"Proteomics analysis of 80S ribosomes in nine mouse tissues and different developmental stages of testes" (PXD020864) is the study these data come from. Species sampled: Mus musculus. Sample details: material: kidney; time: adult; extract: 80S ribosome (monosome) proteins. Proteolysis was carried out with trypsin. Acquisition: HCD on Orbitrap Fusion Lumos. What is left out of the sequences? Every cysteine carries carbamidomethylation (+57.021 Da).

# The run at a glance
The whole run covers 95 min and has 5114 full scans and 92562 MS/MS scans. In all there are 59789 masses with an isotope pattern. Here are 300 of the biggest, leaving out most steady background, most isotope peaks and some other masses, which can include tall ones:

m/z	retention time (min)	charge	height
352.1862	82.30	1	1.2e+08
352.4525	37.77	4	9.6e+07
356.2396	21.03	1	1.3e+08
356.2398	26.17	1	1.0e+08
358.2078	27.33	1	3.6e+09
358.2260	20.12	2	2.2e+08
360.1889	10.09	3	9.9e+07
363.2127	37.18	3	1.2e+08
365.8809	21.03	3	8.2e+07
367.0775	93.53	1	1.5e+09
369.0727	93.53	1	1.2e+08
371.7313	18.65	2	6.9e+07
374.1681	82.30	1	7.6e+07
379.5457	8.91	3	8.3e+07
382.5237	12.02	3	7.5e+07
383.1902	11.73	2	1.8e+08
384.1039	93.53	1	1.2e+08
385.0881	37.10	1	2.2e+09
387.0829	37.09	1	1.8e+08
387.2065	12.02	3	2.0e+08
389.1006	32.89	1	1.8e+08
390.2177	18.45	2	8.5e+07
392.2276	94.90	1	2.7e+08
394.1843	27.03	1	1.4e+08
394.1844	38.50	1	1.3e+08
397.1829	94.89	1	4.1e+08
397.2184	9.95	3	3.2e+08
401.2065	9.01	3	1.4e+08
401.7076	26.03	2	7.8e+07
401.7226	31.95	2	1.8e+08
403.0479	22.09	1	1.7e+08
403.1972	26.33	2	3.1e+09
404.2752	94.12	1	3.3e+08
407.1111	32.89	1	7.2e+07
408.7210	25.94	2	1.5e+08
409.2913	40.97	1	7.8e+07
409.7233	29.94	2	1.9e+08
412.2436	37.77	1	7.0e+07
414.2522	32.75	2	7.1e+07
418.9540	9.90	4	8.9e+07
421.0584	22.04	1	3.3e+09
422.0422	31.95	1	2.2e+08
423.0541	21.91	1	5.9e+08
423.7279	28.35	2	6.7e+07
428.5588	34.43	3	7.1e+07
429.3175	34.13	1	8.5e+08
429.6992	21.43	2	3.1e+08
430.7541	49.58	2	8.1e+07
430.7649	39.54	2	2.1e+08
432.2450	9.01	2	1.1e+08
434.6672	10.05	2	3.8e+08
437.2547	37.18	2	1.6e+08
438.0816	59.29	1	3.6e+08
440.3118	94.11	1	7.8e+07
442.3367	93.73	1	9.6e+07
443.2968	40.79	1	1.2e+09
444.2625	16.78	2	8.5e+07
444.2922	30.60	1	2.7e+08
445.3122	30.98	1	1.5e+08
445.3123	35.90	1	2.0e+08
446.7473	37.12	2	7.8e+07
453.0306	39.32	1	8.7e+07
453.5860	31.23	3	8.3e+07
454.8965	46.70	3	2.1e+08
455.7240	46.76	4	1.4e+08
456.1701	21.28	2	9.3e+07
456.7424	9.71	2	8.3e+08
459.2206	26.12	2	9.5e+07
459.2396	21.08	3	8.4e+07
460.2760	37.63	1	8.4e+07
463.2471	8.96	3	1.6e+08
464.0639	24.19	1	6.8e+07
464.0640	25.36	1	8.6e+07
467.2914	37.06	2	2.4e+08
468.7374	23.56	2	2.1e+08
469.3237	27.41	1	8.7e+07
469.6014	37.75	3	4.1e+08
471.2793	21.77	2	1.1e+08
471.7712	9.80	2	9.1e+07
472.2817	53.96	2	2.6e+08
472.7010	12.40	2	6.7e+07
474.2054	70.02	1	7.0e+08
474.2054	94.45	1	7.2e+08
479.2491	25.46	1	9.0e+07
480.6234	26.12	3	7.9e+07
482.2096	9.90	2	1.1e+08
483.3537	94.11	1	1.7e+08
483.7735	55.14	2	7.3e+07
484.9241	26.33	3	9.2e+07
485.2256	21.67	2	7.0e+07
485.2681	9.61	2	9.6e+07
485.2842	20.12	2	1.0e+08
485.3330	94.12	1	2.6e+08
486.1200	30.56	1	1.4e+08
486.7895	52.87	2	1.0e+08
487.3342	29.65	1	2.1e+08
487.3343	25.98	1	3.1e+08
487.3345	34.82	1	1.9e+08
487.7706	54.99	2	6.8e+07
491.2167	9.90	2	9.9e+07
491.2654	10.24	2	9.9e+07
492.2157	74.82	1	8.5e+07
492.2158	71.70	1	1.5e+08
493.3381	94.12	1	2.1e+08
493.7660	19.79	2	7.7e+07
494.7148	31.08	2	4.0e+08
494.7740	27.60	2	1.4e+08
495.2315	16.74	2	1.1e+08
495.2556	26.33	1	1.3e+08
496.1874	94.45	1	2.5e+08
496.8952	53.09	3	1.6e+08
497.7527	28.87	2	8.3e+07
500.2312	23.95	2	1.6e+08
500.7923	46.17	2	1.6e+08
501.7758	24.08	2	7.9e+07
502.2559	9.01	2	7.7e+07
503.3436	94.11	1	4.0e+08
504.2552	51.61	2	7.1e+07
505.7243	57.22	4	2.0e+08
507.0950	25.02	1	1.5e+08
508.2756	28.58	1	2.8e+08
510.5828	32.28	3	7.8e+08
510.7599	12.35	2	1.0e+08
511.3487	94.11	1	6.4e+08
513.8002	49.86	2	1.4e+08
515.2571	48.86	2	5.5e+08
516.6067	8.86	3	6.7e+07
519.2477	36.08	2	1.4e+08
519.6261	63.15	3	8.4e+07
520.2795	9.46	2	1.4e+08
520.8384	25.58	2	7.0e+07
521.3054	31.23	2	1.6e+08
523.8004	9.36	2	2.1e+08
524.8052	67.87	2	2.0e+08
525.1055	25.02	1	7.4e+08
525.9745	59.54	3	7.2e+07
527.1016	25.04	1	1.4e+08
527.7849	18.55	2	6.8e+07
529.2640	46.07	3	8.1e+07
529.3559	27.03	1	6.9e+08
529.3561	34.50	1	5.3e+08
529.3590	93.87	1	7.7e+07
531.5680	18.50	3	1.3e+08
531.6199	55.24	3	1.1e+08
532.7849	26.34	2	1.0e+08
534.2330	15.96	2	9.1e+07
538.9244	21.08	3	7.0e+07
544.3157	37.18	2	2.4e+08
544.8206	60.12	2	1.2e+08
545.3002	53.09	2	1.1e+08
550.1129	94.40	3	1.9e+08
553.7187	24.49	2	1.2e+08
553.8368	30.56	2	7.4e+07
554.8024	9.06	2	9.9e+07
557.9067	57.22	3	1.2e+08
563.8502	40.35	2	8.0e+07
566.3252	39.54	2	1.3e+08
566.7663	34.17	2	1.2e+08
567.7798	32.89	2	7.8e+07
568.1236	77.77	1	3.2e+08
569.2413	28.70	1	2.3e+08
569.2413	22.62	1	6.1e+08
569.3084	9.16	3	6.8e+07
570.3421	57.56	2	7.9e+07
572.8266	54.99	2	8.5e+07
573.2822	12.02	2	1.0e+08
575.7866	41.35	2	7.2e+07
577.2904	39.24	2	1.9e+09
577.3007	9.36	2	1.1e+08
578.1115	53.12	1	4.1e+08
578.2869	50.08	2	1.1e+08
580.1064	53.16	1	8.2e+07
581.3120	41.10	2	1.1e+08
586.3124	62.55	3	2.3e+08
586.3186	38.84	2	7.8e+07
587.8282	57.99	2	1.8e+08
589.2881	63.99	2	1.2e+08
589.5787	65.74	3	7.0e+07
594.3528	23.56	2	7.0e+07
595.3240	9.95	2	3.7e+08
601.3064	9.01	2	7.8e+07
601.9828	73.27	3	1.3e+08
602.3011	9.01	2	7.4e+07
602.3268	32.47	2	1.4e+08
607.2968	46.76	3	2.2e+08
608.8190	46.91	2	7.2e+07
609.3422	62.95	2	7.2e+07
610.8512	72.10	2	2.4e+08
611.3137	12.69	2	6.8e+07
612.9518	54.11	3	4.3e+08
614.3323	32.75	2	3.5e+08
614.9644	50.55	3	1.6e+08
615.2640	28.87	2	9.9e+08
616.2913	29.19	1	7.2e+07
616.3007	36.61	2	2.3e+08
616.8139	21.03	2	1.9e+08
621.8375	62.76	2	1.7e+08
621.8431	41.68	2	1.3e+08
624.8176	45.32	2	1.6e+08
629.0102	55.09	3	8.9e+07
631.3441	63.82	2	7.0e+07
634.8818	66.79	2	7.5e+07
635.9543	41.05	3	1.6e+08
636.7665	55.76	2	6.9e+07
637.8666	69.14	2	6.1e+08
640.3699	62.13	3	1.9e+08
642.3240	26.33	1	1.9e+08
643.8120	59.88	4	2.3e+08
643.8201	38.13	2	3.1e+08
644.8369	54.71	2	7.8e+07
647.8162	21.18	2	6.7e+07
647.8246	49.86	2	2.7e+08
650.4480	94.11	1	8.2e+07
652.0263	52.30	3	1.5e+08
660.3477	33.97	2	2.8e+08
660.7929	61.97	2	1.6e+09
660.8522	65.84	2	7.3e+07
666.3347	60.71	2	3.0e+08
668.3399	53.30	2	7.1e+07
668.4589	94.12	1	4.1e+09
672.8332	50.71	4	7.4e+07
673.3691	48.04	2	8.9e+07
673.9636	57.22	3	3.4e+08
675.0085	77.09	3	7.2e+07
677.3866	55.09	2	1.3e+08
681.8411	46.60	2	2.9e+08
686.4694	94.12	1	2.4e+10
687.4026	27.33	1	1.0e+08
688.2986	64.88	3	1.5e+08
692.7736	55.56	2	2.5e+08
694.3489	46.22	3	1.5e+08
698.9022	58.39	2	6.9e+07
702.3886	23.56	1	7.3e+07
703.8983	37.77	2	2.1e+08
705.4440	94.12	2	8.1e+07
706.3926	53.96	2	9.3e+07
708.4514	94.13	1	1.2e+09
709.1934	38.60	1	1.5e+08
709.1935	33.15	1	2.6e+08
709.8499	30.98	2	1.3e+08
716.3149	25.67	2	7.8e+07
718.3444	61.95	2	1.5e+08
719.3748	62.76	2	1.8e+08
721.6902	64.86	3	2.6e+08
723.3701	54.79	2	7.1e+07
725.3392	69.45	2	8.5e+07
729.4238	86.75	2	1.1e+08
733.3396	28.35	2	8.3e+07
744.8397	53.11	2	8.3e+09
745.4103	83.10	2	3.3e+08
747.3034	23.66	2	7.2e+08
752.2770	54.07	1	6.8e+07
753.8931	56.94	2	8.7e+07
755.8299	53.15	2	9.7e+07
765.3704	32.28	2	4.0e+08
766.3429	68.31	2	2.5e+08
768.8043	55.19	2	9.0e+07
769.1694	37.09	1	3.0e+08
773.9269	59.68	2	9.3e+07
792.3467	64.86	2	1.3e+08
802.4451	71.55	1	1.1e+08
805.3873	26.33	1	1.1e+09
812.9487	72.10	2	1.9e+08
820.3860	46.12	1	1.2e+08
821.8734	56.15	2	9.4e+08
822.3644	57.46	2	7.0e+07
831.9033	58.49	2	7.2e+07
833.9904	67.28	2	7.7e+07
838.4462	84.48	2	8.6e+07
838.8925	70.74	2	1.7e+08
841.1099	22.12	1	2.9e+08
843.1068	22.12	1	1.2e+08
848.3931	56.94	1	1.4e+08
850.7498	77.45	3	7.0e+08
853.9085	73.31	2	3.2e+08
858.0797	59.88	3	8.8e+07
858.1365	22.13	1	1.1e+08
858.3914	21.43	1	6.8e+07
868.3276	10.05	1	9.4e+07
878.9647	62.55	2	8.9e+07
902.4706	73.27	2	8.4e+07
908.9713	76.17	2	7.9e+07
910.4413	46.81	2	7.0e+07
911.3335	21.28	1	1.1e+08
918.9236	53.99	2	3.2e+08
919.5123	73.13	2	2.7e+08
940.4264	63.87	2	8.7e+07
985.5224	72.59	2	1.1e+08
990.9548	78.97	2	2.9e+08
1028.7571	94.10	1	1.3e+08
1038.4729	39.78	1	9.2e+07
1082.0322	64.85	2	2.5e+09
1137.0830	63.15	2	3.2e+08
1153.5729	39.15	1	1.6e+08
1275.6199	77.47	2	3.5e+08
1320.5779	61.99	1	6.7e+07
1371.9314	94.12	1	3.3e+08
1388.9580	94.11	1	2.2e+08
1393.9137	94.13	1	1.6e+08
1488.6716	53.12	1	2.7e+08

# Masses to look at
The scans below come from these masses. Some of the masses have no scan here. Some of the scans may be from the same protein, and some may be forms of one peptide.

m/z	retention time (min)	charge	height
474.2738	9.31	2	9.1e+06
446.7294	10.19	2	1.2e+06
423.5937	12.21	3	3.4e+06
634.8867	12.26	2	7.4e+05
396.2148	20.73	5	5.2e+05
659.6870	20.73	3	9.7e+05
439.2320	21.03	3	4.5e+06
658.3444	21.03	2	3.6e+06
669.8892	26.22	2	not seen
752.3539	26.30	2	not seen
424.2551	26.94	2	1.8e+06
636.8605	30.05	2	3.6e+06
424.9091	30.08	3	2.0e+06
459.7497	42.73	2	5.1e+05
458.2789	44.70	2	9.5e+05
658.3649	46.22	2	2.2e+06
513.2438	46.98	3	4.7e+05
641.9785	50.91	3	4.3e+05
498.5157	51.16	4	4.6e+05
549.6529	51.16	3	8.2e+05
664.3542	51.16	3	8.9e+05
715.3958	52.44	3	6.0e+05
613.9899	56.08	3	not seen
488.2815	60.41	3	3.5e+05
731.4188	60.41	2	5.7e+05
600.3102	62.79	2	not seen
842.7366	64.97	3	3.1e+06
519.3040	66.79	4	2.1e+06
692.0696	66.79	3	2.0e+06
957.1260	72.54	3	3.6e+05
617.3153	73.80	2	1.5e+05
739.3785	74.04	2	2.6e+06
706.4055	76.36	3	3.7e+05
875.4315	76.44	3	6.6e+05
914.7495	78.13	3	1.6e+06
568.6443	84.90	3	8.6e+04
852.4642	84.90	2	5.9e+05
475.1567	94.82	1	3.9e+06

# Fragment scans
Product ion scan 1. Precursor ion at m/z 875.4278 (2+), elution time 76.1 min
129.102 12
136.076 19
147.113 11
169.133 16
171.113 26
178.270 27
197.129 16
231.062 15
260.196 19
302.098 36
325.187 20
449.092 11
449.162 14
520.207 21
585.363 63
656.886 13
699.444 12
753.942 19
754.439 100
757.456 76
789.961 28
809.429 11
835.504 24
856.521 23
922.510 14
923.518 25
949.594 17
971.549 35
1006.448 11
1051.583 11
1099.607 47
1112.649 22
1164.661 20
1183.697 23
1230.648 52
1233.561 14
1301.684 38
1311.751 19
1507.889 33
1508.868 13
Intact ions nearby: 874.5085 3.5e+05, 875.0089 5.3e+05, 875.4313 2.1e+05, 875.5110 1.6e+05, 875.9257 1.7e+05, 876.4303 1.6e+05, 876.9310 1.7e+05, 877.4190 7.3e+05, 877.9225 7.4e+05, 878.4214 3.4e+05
Candidate peptides:
#1 DDAFAMQDVPLSSVVR	99%
Matched peaks: 757.456 y7; 856.521 y8; 971.549 y9; 1099.607 y10; 1230.648 y11; 1301.684 y12; 231.062 b2; 302.098 b3; 449.162 b4; 520.207 b5

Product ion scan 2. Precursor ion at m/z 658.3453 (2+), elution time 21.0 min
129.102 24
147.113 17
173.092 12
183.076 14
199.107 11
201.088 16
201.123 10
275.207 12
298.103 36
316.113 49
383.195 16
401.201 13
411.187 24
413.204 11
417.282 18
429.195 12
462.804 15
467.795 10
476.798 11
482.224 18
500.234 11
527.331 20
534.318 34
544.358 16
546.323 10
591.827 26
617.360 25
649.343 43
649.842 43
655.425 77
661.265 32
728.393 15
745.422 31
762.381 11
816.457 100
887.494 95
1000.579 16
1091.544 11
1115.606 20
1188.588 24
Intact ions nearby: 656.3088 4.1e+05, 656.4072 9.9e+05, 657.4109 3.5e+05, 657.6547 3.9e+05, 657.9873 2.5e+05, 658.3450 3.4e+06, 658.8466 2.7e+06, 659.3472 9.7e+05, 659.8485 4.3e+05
Candidate peptides:
#1 EADLAAQAEAAKK	99%
Matched peaks: 147.113 y1; 275.207 y2; 417.282 y4; 546.323 y5; 617.360 y6; 745.422 y7; 816.457 y8; 887.494 y9; 1000.579 y10; 1115.606 y11; 201.088 b2; 316.113 b3; 429.195 b4; 500.234 b5; 129.102 y1-H2O; 728.393 y7-NH3; 183.076 b2-H2O; 298.103 b3-H2O; 411.187 b4-H2O; 482.224 b5-H2O; 173.092 a2; 401.201 a4; 649.343 parent-H2O^2+; 649.842 parent-H2O^2+ isotope

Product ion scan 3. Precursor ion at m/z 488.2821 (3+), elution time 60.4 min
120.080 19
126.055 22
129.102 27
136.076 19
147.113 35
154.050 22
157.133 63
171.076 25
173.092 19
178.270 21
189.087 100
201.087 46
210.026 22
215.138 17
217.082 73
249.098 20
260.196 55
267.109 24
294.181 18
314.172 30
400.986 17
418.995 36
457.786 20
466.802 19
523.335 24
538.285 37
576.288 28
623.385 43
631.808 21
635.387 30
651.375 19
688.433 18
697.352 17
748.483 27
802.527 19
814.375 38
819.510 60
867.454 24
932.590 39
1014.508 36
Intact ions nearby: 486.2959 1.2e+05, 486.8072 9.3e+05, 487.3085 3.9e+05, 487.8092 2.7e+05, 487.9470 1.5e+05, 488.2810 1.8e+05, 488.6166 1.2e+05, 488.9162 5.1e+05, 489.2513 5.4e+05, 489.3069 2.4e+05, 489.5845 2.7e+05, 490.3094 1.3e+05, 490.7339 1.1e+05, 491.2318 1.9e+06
Candidate peptides:
#1 SEAEILAINKVFK with an M+1 precursor	99%
Matched peaks: 147.113 y1; 294.181 y2; 635.387 y5; 748.483 y6; 819.510 y7; 932.590 y8; 466.802 y8^2+; 523.335 y9^2+; 623.385 y11^2+; 217.082 b2; 129.102 y1-H2O; 189.087 a2; 314.172 int AEI; 120.080 Imm-F

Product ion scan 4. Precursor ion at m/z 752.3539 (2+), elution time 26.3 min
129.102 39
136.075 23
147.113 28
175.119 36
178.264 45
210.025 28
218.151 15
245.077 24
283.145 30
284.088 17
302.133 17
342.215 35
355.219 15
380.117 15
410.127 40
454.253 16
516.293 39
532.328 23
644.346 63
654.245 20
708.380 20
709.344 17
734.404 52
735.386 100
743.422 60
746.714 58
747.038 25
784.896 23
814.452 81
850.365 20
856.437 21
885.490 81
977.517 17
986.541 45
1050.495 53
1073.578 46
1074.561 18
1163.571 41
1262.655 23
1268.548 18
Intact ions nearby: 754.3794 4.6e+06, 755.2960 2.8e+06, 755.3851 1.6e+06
Candidate peptides:
#1 EGDESTAAVQGNGLR	99%
Matched peaks: 175.119 y1; 516.293 y5; 644.346 y6; 743.422 y7; 814.452 y8; 885.490 y9; 986.541 y10; 1073.578 y11; 284.088 b3-H2O

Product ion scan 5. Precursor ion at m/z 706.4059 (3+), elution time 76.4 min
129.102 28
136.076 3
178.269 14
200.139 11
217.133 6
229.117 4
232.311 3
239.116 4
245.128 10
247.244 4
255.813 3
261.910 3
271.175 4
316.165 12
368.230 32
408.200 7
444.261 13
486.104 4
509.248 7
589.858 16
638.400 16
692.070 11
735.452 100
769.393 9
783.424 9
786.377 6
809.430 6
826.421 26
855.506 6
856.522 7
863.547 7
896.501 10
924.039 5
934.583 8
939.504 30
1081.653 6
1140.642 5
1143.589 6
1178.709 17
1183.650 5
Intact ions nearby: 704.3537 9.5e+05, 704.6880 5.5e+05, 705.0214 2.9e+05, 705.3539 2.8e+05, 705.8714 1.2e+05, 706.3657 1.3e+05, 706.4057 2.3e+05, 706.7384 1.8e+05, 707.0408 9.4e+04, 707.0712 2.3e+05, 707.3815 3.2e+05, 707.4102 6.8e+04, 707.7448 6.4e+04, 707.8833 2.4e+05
Candidate peptides:
#1 (carb)-AGVHTFLGIPFAKPPVGPLR	85%
#2 other	15%
Matched peaks: 271.175 y5^2+; 638.400 y6; 735.452 y7; 368.230 y7^2+; 863.547 y8; 934.583 y9; 1081.653 y10; 1178.709 y11; 589.858 y11^2+; 855.506 y16^2+; 924.039 y17^2+; 408.200 b4; 509.248 b5; 769.393 b7; 826.421 b8; 939.504 b9; 200.139 int AK; 217.133 int PF-CO; 239.116 int HT; 245.128 int PF; 316.165 int PFA; 444.261 int PFAK

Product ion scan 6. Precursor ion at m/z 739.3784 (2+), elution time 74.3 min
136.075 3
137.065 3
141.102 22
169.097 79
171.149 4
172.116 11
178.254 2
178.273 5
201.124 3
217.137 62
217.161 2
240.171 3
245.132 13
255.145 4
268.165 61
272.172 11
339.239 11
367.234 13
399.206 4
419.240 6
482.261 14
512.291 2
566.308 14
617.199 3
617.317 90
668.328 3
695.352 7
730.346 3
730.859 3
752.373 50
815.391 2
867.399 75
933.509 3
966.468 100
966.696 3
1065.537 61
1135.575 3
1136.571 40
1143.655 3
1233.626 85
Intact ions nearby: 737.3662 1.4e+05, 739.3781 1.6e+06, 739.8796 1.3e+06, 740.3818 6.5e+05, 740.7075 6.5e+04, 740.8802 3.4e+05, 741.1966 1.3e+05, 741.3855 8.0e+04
Candidate peptides:
#1 MIPAVVDGEFFPR	99%
Matched peaks: 272.172 y2; 419.240 y3; 566.308 y4; 695.352 y5; 752.373 y6; 867.399 y7; 966.468 y8; 1065.537 y9; 1136.571 y10; 1233.626 y11; 617.317 y11^2+; 245.132 b2; 512.291 b5; 255.145 y2-NH3; 217.137 a2; 730.859 parent-NH3^2+; 141.102 int PA-CO; 169.097 int PA; 268.165 int PAV; 367.234 int PAVV; 482.261 int PAVVD

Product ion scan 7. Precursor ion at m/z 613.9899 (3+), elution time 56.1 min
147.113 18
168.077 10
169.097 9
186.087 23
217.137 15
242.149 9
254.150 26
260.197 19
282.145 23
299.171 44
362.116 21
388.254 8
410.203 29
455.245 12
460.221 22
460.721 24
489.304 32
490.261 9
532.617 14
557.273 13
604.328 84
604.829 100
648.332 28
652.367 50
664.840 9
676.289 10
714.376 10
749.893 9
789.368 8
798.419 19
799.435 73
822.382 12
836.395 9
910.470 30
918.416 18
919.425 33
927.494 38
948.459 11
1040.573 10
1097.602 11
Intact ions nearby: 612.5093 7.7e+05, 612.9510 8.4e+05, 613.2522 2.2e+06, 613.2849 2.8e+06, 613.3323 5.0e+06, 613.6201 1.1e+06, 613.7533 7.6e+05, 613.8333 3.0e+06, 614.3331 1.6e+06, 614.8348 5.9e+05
Candidate peptides:
#1 MIPAVVDGEFFPRHPK	90%
Matched peaks: 147.113 y1; 664.840 y11^2+; 714.376 y12^2+; 749.893 y13^2+; 798.419 y14^2+; 532.617 y14^3+; 217.137 a2
Further peaks fit a co-eluting peptide: QGIQFYTQLK/2 at m/z 613.33, with 186.087 b2; 260.197 y2; 299.171 b3; 388.254 y3; 489.304 y4; 652.367 y5; 799.435 y6; 927.494 y7; 1040.573 y8; 1097.602 y9

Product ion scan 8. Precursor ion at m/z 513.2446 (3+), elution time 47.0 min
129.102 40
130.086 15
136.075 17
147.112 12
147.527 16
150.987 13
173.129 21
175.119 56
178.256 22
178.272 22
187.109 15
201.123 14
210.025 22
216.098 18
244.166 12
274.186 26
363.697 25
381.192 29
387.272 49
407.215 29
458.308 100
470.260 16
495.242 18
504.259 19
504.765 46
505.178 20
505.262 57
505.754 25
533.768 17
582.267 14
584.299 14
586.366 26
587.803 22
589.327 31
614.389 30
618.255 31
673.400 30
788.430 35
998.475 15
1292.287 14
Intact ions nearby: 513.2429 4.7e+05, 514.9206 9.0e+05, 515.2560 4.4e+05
Candidate peptides:
#1 LSGCEAMDSQALVR with an M+1 precursor	99%
Matched peaks: 175.119 y1; 274.186 y2; 387.272 y3; 458.308 y4; 586.366 y5; 673.400 y6; 788.430 y7; 201.123 b2; 618.255 b6; 173.129 a2

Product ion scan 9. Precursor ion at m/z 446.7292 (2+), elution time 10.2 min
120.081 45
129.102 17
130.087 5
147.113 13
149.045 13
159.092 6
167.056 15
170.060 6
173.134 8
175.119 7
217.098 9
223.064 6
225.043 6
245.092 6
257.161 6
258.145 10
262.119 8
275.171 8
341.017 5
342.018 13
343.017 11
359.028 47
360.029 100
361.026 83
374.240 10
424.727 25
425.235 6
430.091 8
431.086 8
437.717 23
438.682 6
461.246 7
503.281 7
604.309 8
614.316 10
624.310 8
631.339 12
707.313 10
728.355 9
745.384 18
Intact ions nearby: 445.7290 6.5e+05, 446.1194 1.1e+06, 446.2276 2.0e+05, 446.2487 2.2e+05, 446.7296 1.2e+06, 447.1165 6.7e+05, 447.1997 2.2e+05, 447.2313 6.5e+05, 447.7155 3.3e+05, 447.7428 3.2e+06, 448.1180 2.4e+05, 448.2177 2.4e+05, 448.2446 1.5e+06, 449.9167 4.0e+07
Candidate peptides:
#1 FNQEVQK	99%
Matched peaks: 147.113 y1; 275.171 y2; 374.240 y3; 503.281 y4; 631.339 y5; 745.384 y6; 262.119 b2; 129.102 y1-H2O; 130.087 y1-NH3; 257.161 y2-H2O; 258.145 y2-NH3; 614.316 y5-NH3; 728.355 y6-NH3; 245.092 b2-NH3; 120.081 Imm-F

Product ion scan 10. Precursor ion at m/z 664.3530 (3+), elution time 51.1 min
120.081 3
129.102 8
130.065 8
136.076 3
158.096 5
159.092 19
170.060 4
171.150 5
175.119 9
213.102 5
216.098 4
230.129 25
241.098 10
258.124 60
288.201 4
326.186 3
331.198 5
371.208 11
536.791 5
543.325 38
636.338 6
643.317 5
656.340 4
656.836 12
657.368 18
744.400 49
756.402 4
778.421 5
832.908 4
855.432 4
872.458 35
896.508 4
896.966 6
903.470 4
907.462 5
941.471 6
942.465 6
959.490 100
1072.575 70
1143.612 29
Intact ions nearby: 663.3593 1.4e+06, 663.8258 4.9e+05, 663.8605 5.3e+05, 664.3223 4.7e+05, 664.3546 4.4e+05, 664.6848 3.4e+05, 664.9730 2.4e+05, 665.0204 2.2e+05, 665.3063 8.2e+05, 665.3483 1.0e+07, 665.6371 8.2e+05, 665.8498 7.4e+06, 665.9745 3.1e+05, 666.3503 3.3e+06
Candidate peptides:
#1 VVKDLSAEELEAFQKER	90%
Matched peaks: 175.119 y1; 778.421 y6; 907.462 y7; 832.908 y14^2+; 896.966 y15^2+; 171.150 a2; 120.081 Imm-F
Further peaks fit a co-eluting peptide: WALSQSNPSALR/2 at m/z 665.35, with 258.124 b2; 288.201 y2; 371.208 b3; 543.325 y5; 657.368 y6; 744.400 y7; 872.458 y8; 959.490 y9; 1072.575 y10; 1143.612 y11

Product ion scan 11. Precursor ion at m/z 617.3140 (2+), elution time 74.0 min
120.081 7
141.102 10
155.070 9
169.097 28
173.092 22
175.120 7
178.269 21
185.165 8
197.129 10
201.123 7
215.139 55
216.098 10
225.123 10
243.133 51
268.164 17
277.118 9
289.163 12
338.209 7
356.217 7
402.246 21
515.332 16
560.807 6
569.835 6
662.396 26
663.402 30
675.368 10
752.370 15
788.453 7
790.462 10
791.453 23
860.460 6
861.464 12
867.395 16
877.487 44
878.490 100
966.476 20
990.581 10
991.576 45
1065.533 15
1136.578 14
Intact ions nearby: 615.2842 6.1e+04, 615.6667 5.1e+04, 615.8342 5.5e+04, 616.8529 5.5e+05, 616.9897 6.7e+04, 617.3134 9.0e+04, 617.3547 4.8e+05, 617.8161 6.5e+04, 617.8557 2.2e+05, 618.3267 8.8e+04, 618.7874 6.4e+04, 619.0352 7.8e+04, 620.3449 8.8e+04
Relative to scan 6, the neutral mass is about 244.13 Da lighter. Shared peaks include scan 6's y6, y7, y8, y9 and y10. Shifted by that mass: that scan's b5 to 268.164 (b3 here).
Candidate peptides:
#1 PAVVDGEFFPR	99%
Matched peaks: 175.120 y1; 752.370 y6; 867.395 y7; 966.476 y8; 1065.533 y9; 1136.578 y10; 169.097 b2; 268.164 b3; 141.102 a2; 120.081 Imm-F

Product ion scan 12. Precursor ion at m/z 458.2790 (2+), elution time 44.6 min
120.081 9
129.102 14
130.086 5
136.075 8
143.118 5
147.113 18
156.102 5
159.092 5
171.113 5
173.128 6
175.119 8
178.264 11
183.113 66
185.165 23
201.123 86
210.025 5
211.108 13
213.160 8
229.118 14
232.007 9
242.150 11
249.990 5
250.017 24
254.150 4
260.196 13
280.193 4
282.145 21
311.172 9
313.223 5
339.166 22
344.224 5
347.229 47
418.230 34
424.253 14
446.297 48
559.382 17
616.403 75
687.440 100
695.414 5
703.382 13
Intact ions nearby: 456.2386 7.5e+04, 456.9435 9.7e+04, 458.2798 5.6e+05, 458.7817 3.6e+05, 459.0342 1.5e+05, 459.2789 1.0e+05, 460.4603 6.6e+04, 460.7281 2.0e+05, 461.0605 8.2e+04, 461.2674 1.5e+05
Candidate peptides:
#1 EVAGLVSLK	99%
Matched peaks: 147.113 y1; 260.196 y2; 347.229 y3; 446.297 y4; 559.382 y5; 280.193 y5^2+; 616.403 y6; 687.440 y7; 344.224 y7^2+; 229.118 b2; 129.102 y1-H2O; 130.086 y1-NH3; 211.108 b2-H2O; 282.145 b3-H2O; 339.166 b4-H2O; 201.123 a2; 143.118 int VA-CO; 171.113 int VA; 185.165 int LV-CO; 213.160 int LV; 242.150 int AGL

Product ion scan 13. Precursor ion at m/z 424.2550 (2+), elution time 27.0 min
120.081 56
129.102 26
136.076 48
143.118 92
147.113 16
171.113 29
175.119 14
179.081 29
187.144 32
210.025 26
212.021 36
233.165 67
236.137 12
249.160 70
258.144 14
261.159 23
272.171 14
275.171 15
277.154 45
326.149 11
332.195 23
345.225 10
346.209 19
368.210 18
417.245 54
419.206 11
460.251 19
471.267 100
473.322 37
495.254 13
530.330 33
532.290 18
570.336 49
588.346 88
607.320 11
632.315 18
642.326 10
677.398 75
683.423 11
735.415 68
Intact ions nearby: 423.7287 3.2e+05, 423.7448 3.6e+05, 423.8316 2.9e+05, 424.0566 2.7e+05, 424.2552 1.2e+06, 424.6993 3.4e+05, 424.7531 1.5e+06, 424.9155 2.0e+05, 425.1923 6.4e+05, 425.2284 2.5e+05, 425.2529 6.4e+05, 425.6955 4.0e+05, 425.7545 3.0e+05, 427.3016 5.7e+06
Candidate peptides:
#1 AVFLAAQK	99%
Matched peaks: 147.113 y1; 275.171 y2; 346.209 y3; 417.245 y4; 530.330 y5; 677.398 y6; 171.113 b2; 129.102 y1-H2O; 258.144 y2-NH3; 143.118 a2; 332.195 int FLA; 120.081 Imm-F

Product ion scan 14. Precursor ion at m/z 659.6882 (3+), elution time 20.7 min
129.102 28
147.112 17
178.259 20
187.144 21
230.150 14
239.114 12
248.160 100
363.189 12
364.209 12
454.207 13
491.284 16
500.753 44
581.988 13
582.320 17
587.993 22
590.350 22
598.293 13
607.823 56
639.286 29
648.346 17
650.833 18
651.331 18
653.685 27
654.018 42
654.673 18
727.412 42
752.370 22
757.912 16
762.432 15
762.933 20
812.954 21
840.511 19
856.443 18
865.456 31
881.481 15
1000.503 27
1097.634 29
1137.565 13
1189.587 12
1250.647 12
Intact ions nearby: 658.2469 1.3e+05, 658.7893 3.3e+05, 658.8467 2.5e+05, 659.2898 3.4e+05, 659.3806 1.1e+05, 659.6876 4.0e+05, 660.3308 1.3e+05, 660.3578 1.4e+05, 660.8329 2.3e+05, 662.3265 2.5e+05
Candidate peptides:
#1 NTHTGQIQGSLIHVKDTK	99%
Matched peaks: 147.112 y1; 248.160 y2; 363.189 y3; 491.284 y4; 590.350 y5; 727.412 y6; 364.209 y6^2+; 1097.634 y10; 762.432 y14^2+; 812.954 y15^2+; 881.481 y16^2+; 587.993 y16^3+; 454.207 b4; 639.286 b6; 752.370 b7; 1137.565 b11; 1250.647 b12; 865.456 b16^2+; 129.102 y1-H2O; 230.150 y2-H2O; 856.443 b16-H2O^2+; 653.685 parent-H2O^3+; 654.018 parent-NH3^3+; 239.114 int TH; 762.933 y14^2+ isotope

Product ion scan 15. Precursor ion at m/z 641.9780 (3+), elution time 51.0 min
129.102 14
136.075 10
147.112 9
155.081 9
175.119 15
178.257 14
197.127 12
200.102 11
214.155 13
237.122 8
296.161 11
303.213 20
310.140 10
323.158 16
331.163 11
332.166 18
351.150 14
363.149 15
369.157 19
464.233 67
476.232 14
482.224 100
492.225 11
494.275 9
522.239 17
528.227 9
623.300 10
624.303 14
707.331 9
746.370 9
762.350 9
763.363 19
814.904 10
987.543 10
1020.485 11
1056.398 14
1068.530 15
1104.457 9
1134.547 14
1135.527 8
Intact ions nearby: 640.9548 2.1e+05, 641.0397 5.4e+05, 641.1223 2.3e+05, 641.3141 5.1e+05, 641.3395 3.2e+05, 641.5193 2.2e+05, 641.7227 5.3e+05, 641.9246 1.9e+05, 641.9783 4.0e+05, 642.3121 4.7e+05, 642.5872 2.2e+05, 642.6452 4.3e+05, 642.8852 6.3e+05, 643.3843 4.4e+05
Candidate peptides:
#1 QLAAQFMNGSLSEEDKR	90%
Matched peaks: 175.119 y1; 303.213 y2; 763.363 y6; 1020.485 y9; 1134.547 y10; 762.350 y13-NH3^2+; 296.161 b3-NH3; 494.275 b5-H2O; 214.155 a2

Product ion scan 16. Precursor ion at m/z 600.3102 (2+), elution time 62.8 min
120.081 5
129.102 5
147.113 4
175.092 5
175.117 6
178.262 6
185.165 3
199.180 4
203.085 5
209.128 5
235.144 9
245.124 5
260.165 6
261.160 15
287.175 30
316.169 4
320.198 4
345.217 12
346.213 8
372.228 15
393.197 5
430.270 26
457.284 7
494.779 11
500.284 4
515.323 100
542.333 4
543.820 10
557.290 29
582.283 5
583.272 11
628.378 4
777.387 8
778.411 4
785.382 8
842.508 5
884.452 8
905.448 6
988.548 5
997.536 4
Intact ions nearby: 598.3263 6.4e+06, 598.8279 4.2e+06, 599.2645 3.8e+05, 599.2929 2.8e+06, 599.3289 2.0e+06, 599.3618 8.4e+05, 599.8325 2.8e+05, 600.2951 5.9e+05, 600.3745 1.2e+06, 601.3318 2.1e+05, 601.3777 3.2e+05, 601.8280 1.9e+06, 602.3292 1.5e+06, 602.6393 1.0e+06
Candidate peptides:
#1 AMIVFQSEFK	90%
Matched peaks: 147.113 y1; 785.382 y6; 393.197 y6^2+; 884.452 y7; 997.536 y8; 203.085 b2; 316.169 b3; 129.102 y1-H2O; 175.092 a2; 120.081 Imm-F

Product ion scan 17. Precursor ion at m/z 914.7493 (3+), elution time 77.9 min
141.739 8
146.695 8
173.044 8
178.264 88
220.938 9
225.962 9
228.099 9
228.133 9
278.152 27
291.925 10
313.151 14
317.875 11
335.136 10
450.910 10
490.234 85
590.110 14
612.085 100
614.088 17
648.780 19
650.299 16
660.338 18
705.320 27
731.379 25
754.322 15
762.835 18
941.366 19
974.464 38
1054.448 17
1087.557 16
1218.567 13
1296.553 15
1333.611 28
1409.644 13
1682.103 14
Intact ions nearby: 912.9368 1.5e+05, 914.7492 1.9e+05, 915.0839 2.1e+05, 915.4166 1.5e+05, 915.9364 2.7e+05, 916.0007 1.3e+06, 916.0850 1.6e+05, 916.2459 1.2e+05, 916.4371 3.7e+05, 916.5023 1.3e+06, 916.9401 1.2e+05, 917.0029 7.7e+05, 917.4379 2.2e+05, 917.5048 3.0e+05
Candidate peptides:
#1 DGTAHPAMCLQNLDMLNEAGLPDMK	99%
Matched peaks: 278.152 y2; 490.234 y4; 660.338 y6; 731.379 y7; 974.464 y9; 1087.557 y10; 1333.611 y12; 650.299 b7; 941.366 b9; 1054.448 b10; 1296.553 b12; 648.780 b12^2+; 1409.644 b13; 705.320 b13^2+; 762.835 b14^2+; 754.322 b14-NH3^2+; 228.133 int NL

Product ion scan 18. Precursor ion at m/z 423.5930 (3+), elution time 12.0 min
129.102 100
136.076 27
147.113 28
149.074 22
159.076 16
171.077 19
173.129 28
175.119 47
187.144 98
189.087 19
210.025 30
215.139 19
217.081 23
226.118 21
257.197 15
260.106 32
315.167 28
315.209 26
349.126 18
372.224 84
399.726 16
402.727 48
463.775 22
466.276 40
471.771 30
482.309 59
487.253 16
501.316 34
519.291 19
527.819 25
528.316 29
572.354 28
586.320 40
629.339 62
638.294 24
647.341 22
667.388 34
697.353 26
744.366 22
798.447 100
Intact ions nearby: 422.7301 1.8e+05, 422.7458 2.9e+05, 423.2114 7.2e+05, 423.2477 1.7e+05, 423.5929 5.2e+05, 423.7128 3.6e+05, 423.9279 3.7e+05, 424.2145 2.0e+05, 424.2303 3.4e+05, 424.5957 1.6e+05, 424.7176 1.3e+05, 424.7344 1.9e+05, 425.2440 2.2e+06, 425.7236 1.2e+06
Candidate peptides:
#1 TLKKPEAGGVIR	99%
Matched peaks: 175.119 y1; 501.316 y5; 572.354 y6; 798.447 y8; 399.726 y8^2+; 463.775 y9^2+; 527.819 y10^2+; 215.139 b2; 187.144 a2; 528.316 y10^2+ isotope

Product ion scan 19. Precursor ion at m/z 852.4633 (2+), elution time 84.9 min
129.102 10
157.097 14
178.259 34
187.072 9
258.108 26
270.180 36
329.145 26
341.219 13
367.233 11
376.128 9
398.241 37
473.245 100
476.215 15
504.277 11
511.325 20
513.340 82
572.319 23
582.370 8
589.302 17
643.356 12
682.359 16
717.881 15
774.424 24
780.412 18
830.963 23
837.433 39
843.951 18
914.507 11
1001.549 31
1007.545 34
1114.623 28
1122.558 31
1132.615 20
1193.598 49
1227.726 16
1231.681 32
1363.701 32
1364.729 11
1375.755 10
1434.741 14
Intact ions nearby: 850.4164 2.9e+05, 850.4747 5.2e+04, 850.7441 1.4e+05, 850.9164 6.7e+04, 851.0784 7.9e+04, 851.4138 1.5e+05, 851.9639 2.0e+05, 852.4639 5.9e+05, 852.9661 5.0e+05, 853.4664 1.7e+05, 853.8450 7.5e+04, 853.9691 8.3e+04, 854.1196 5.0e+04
Candidate peptides:
#1 (carb)-LLAGLADGLGHAVPNSR	90%
Matched peaks: 473.245 y4; 572.319 y5; 643.356 y6; 780.412 y7; 837.433 y8; 1007.545 y10; 504.277 y10^2+; 1122.558 y11; 1193.598 y12; 1363.701 y14; 682.359 y14^2+; 1434.741 y15; 717.881 y15^2+; 774.424 y16^2+; 157.097 b1; 270.180 b2; 341.219 b3; 398.241 b4; 511.325 b5; 582.370 b6; 1132.615 b12; 1231.681 b13; 1114.623 b12-H2O; 129.102 a1; 843.951 parent-NH3^2+; 187.072 int AD

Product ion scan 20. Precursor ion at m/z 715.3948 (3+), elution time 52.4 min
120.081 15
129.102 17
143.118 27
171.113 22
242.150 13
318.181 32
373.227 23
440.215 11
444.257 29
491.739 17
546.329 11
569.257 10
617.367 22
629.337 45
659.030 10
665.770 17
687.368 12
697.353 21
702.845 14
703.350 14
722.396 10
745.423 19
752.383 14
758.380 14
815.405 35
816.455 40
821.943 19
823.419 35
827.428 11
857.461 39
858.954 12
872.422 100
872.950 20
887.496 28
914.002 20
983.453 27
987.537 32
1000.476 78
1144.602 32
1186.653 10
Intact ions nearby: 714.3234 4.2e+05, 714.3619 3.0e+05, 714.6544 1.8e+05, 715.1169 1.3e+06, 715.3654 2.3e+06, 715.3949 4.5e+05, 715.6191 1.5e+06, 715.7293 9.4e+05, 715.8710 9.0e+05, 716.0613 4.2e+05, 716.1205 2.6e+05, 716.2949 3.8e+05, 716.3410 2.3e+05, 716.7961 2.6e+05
Compared with scan 2, this peptide measures about 828.49 Da heavier. The peaks in common include scan 2's y5, y6, y7, y8 and y9. Moved by the same mass: that scan's b3 to 1144.602 (b11 here).
Candidate peptides:
#1 AVFLAAQKEADLAAQAEAAKK	99%
Matched peaks: 546.329 y5; 617.367 y6; 745.423 y7; 816.455 y8; 887.496 y9; 444.257 y9^2+; 1186.653 y12; 722.396 y14^2+; 821.943 y16^2+; 857.461 y17^2+; 914.002 y18^2+; 987.537 y19^2+; 171.113 b2; 318.181 b3; 1144.602 b11; 129.102 y1-H2O; 143.118 a2; 120.081 Imm-F

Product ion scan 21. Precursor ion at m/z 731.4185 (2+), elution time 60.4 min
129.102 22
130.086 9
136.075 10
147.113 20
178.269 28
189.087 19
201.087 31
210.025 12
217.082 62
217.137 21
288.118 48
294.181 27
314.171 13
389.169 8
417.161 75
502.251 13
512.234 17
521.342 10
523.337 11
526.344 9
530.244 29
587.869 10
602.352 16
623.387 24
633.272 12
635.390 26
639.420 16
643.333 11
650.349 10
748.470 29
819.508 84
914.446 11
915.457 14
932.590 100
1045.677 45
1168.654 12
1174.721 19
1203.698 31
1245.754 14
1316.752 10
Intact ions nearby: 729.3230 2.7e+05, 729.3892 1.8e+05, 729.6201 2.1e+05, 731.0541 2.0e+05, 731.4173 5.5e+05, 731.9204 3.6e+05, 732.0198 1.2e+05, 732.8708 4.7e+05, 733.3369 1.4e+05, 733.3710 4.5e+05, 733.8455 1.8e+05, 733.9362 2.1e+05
Candidate peptides:
#1 SEAEILAINKVFK	99%
Matched peaks: 147.113 y1; 294.181 y2; 521.342 y4; 635.390 y5; 748.470 y6; 819.508 y7; 932.590 y8; 1045.677 y9; 523.337 y9^2+; 1174.721 y10; 587.869 y10^2+; 1245.754 y11; 623.387 y11^2+; 217.082 b2; 288.118 b3; 417.161 b4; 530.244 b5; 643.333 b6; 1168.654 b11; 129.102 y1-H2O; 130.086 y1-NH3; 512.234 b5-H2O; 189.087 a2; 389.169 a4; 502.251 a5; 201.087 int EA; 314.171 int AEI

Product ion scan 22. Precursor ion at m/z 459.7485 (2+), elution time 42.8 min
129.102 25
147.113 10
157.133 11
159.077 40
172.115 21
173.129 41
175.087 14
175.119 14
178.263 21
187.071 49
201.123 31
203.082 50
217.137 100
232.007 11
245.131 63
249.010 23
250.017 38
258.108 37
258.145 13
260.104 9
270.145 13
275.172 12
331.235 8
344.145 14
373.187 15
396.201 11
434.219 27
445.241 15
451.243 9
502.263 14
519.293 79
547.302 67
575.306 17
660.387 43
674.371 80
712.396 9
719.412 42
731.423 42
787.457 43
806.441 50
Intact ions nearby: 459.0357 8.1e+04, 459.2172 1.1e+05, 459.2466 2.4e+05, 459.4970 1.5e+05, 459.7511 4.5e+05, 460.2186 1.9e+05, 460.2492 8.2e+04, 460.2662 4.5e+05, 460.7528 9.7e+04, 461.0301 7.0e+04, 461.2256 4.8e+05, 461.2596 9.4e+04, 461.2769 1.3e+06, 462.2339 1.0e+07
Candidate peptides:
#1 MLVEDIAK	90%
Matched peaks: 147.113 y1; 331.235 y3; 575.306 y5; 674.371 y6; 787.457 y7; 245.131 b2; 129.102 y1-H2O; 201.123 y2-NH3; 217.137 a2; 451.243 parent-NH3^2+; 344.145 int VED
Further peaks fit a co-eluting peptide: DAALLCVR/2 at m/z 459.25, with 175.119 y1; 187.071 b2; 258.108 b3; 434.219 y3; 547.302 y4; 660.387 y5; 731.423 y6

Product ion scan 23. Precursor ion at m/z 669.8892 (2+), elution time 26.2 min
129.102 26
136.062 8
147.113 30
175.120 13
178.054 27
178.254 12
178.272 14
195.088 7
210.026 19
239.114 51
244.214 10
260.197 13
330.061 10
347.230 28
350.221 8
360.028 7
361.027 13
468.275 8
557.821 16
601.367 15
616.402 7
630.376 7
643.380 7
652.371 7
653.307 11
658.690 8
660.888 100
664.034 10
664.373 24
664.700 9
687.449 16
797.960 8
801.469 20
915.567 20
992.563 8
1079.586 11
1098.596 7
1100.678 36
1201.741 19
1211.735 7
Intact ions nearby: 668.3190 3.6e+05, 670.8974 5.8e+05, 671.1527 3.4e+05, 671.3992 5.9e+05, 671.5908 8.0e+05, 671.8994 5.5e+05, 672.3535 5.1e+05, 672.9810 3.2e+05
Against scan 12, this peptide measures about 423.22 Da heavier. The peaks in common include that scan's y1, y2, y3, y6 and y7.
Candidate peptides:
#1 HTGKEVAGLVSLK	99%
Matched peaks: 147.113 y1; 260.197 y2; 347.230 y3; 616.402 y6; 687.449 y7; 915.567 y9; 1100.678 y11; 601.367 y12^2+; 239.114 b2; 992.563 b10; 1079.586 b11; 129.102 y1-H2O; 660.888 parent-H2O^2+

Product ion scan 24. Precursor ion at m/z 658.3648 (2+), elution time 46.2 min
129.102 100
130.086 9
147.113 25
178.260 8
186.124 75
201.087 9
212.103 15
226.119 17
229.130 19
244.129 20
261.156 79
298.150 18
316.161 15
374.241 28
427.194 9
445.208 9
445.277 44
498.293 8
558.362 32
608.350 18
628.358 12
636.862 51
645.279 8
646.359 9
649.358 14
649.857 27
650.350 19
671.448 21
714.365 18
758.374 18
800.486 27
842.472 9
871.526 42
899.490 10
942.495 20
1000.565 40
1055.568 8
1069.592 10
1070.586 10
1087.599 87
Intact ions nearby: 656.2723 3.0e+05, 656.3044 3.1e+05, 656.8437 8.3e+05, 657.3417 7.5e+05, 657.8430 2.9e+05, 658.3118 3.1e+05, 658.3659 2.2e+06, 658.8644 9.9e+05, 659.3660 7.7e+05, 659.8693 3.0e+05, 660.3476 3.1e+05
Candidate peptides:
#1 (carb)-GKSEAEILAINK	85%
#2 other	15%
Matched peaks: 147.113 y1; 261.156 y2; 374.241 y3; 445.277 y4; 558.362 y5; 671.448 y6; 800.486 y7; 871.526 y8; 1000.565 y9; 1087.599 y10; 608.350 y11^2+; 229.130 b2; 316.161 b3; 445.208 b4; 645.279 b6; 758.374 b7; 942.495 b9; 1055.568 b10; 129.102 y1-H2O; 130.086 y1-NH3; 244.129 y2-NH3; 1069.592 y10-H2O; 1070.586 y10-NH3; 212.103 b2-NH3; 298.150 b3-H2O; 427.194 b4-H2O; 649.358 parent-H2O^2+; 649.857 parent-NH3^2+; 201.087 int EA

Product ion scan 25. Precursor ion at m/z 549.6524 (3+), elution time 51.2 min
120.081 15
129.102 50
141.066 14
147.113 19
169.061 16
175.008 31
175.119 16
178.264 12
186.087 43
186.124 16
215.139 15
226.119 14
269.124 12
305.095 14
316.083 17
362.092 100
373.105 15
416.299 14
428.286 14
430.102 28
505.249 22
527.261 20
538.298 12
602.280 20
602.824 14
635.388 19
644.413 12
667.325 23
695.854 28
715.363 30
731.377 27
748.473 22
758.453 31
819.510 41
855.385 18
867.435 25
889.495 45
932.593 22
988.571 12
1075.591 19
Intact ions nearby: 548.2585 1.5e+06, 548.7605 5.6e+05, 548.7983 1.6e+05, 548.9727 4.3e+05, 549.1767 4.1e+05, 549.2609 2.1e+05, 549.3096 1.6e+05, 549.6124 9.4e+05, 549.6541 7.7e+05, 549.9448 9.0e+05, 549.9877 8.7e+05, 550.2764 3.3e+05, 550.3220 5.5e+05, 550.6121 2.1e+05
Against scan 21, the neutral mass is about 185.11 Da heavier. The peaks in common include that scan's y1, y5, y6, y7 and y8. Moved by the same mass: scan 21's b4 to 602.280 (b6 here), b5 to 715.363 (b7 here).
Candidate peptides:
#1 GKSEAEILAINKVFK	99%
Matched peaks: 147.113 y1; 635.388 y5; 748.473 y6; 819.510 y7; 932.593 y8; 186.124 b2; 602.280 b6; 715.363 b7; 129.102 y1-H2O; 120.081 Imm-F
Further peaks fit a co-eluting peptide: ANAGEESVMNLDKLR/3 at m/z 549.61, with 175.119 y1; 186.087 b2; 416.299 y3; 644.413 y5; 758.453 y6; 889.495 y7; 1075.591 y9

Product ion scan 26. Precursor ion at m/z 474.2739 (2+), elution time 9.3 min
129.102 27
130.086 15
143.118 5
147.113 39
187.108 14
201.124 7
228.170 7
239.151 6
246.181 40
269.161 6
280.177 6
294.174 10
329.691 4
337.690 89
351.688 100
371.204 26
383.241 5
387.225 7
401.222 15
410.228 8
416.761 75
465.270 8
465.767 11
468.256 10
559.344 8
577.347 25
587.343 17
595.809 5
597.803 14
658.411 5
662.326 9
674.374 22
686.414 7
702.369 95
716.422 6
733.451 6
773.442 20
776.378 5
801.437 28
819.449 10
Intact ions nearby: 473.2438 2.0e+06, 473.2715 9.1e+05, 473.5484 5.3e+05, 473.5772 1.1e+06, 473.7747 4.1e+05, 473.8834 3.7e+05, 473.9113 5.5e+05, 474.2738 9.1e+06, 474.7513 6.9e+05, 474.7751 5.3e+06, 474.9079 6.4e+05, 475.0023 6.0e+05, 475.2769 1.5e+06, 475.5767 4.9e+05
Candidate peptides:
#1 DVRPPHVK	99%
Matched peaks: 147.113 y1; 246.181 y2; 383.241 y3; 577.347 y5; 733.451 y6; 416.761 y7^2+; 371.204 b3; 468.256 b4; 702.369 b6; 351.688 b6^2+; 801.437 b7; 401.222 b7^2+; 129.102 y1-H2O; 130.086 y1-NH3; 228.170 y2-H2O; 716.422 y6-NH3; 187.108 a2; 674.374 a6; 773.442 a7; 465.270 parent-H2O^2+; 465.767 parent-NH3^2+

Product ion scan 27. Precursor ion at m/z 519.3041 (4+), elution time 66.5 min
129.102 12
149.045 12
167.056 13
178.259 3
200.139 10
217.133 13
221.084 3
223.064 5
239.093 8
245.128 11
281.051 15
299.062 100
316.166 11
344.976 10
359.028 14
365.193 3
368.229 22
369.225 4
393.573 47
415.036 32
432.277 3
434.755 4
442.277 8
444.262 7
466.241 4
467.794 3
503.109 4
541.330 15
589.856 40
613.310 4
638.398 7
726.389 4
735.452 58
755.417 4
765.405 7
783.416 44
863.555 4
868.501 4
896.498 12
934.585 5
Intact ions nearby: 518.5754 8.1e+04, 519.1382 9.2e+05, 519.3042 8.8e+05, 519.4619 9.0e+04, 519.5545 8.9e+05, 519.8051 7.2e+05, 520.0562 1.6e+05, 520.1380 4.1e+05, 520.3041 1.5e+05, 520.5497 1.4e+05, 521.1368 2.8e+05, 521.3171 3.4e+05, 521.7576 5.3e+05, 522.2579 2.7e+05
Against scan 5, the neutral mass is about 43.01 Da lighter. Recurring here: scan 5's y6, y7, y7^2+, y9 and y11^2+. Moved by the same mass: scan 5's b4 to 365.193, b5 to 466.241, b7 to 726.389, b8 to 783.416, b9 to 896.498.
Candidate peptides:
#1 AGVHTFLGIPFAKPPVGPLR	99%
Matched peaks: 442.277 y4; 638.398 y6; 735.452 y7; 368.229 y7^2+; 432.277 y8^2+; 934.585 y9; 467.794 y9^2+; 541.330 y10^2+; 589.856 y11^2+; 393.573 y11^3+; 365.193 b4; 466.241 b5; 613.310 b6; 726.389 b7; 783.416 b8; 896.498 b9; 765.405 b8-H2O; 200.139 a3; 755.417 a8; 868.501 a9; 217.133 int PF-CO; 245.128 int PF; 316.166 int PFA; 444.262 int PFAK

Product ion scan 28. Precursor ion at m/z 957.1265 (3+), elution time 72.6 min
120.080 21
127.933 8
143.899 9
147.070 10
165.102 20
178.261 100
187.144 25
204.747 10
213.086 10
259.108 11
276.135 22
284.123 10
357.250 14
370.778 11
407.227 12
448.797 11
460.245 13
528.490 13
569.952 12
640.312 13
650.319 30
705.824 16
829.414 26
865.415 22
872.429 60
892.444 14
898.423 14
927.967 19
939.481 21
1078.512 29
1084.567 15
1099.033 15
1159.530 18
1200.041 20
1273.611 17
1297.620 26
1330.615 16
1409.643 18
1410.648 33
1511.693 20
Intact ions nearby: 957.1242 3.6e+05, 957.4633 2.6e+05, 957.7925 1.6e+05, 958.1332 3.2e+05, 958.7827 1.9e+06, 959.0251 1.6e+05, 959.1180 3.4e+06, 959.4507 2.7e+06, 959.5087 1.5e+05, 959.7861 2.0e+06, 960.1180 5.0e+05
Candidate peptides:
#1 FQPGETLTEILETPATNEQ(deam)EAEHQR	30%
#2 FQPGETLTEILETPATN(deam)EQEAEHQR	15%
#3 other	55%
Same sequence; the site is what is uncertain.
Matched peaks, taking the likeliest candidate: 640.312 y5; 898.423 y7; 1410.648 y12; 705.824 y12^2+; 1511.693 y13; 1297.620 y23^2+; 865.415 y23^3+; 276.135 b2; 259.108 b2-NH3; 120.080 Imm-F

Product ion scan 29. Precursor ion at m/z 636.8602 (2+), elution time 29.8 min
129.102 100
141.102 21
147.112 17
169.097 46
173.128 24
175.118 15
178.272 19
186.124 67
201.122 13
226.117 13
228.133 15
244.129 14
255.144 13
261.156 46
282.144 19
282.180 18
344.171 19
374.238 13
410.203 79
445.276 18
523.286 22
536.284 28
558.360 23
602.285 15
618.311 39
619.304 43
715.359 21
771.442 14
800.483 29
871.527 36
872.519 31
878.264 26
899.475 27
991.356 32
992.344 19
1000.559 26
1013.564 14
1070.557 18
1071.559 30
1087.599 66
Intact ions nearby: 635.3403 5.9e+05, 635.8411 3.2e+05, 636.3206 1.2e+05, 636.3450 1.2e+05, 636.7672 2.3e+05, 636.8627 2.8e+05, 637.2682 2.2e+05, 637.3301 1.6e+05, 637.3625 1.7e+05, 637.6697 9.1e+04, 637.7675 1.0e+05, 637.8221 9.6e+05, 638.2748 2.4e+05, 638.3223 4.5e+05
Relative to scan 24, the neutral mass is about 43.01 Da lighter. Recurring here: that scan's y2, y3, y4, y5, y7, y8, y9 and y10. Shifted by that mass: that scan's b2 to 186.124, b7 to 715.359, b9 to 899.475.
Candidate peptides:
#1 GKSEAEILAINK	99%
Matched peaks: 147.112 y1; 261.156 y2; 374.238 y3; 445.276 y4; 558.360 y5; 800.483 y7; 871.527 y8; 1000.559 y9; 1087.599 y10; 186.124 b2; 602.285 b6; 715.359 b7; 899.475 b9; 129.102 y1-H2O; 244.129 y2-NH3; 1070.557 y10-NH3; 169.097 b2-NH3; 255.144 b3-H2O; 228.133 int IN

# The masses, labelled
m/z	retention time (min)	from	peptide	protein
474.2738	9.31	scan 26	DVRPPHVK	Ces2c
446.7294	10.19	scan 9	FNQEVQK	Ggt5
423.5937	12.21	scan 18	TLKKPEAGGVIR	Mrpl11
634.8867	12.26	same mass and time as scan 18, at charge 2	TLKKPEAGGVIR	Mrpl11
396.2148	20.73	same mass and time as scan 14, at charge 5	NTHTGQIQGSLIHVKDTK	Ces2c
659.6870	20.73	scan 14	NTHTGQIQGSLIHVKDTK	Ces2c
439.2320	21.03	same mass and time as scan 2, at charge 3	EADLAAQAEAAKK	Mrpl11
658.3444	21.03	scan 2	EADLAAQAEAAKK	Mrpl11
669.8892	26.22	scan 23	HTGKEVAGLVSLK	Mrpl11
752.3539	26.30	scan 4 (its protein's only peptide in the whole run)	EGDESTAAVQGNGLR	Slc13a3 (rests on one peptide)
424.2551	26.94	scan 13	AVFLAAQK	Mrpl11
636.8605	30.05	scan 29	GKSEAEILAINK	Ces2c
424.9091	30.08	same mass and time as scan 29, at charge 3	GKSEAEILAINK	Ces2c
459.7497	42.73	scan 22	MLVEDIAK	Ggt5
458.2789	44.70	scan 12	EVAGLVSLK	Mrpl11
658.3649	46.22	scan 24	(carb)-GKSEAEILAINK	Ces2c
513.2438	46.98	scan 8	LSGCEAMDSQALVR with an M+1 precursor	Ces2c
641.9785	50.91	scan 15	QLAAQFMNGSLSEEDKR	Bid
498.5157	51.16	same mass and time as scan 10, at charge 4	VVKDLSAEELEAFQKER	Mrpl11
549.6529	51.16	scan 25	GKSEAEILAINKVFK	Ces2c
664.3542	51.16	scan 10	VVKDLSAEELEAFQKER	Mrpl11
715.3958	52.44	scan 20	AVFLAAQKEADLAAQAEAAKK	Mrpl11
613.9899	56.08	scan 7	MIPAVVDGEFFPRHPK	Ces2c
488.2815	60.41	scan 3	SEAEILAINKVFK with an M+1 precursor	Ces2c
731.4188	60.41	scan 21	SEAEILAINKVFK	Ces2c
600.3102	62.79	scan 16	AMIVFQSEFK	Tspan8
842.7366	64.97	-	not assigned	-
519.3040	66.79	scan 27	AGVHTFLGIPFAKPPVGPLR	Ces2c
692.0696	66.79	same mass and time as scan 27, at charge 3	AGVHTFLGIPFAKPPVGPLR	Ces2c
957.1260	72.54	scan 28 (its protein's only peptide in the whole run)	FQPGETLTEILETPATNEQ(deam)EAEHQR (only a guess)	Iqgap1, if the peptide is right (rests on one peptide)
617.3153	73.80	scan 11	PAVVDGEFFPR	Ces2c
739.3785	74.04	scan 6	MIPAVVDGEFFPR	Ces2c
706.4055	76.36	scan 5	(carb)-AGVHTFLGIPFAKPPVGPLR	Ces2c
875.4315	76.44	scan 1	DDAFAMQDVPLSSVVR	Mrpl11
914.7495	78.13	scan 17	DGTAHPAMCLQNLDMLNEAGLPDMK	Ces2c
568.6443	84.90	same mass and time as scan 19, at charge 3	(carb)-LLAGLADGLGHAVPNSR	Mrpl50
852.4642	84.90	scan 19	(carb)-LLAGLADGLGHAVPNSR	Mrpl50
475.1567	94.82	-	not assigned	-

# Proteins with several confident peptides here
- Scans 1, 2, 10, 12, 13, 18, 20 and 23: 8 peptides of Large ribosomal subunit protein uL11m (Mrpl11, Q9CQF0). These scans cover residues 10-21, 103-115, 127-142 and 155-192 of its 192 residues.
- Scans 3, 5, 6, 7, 8, 11, 14, 17, 21, 24, 25, 26, 27 and 29: 11 peptides of Acylcarnitine hydrolase (Ces2c, Q91WG0). These scans cover residues 37-74, 89-113, 279-292, 296-326 and 449-456 of its 561 residues.
- Scans 9 and 22: 2 peptides of Glutathione hydrolase 5 proenzyme (Ggt5, Q9Z2A9). These scans cover residues 243-250 and 521-527 of its 573 residues.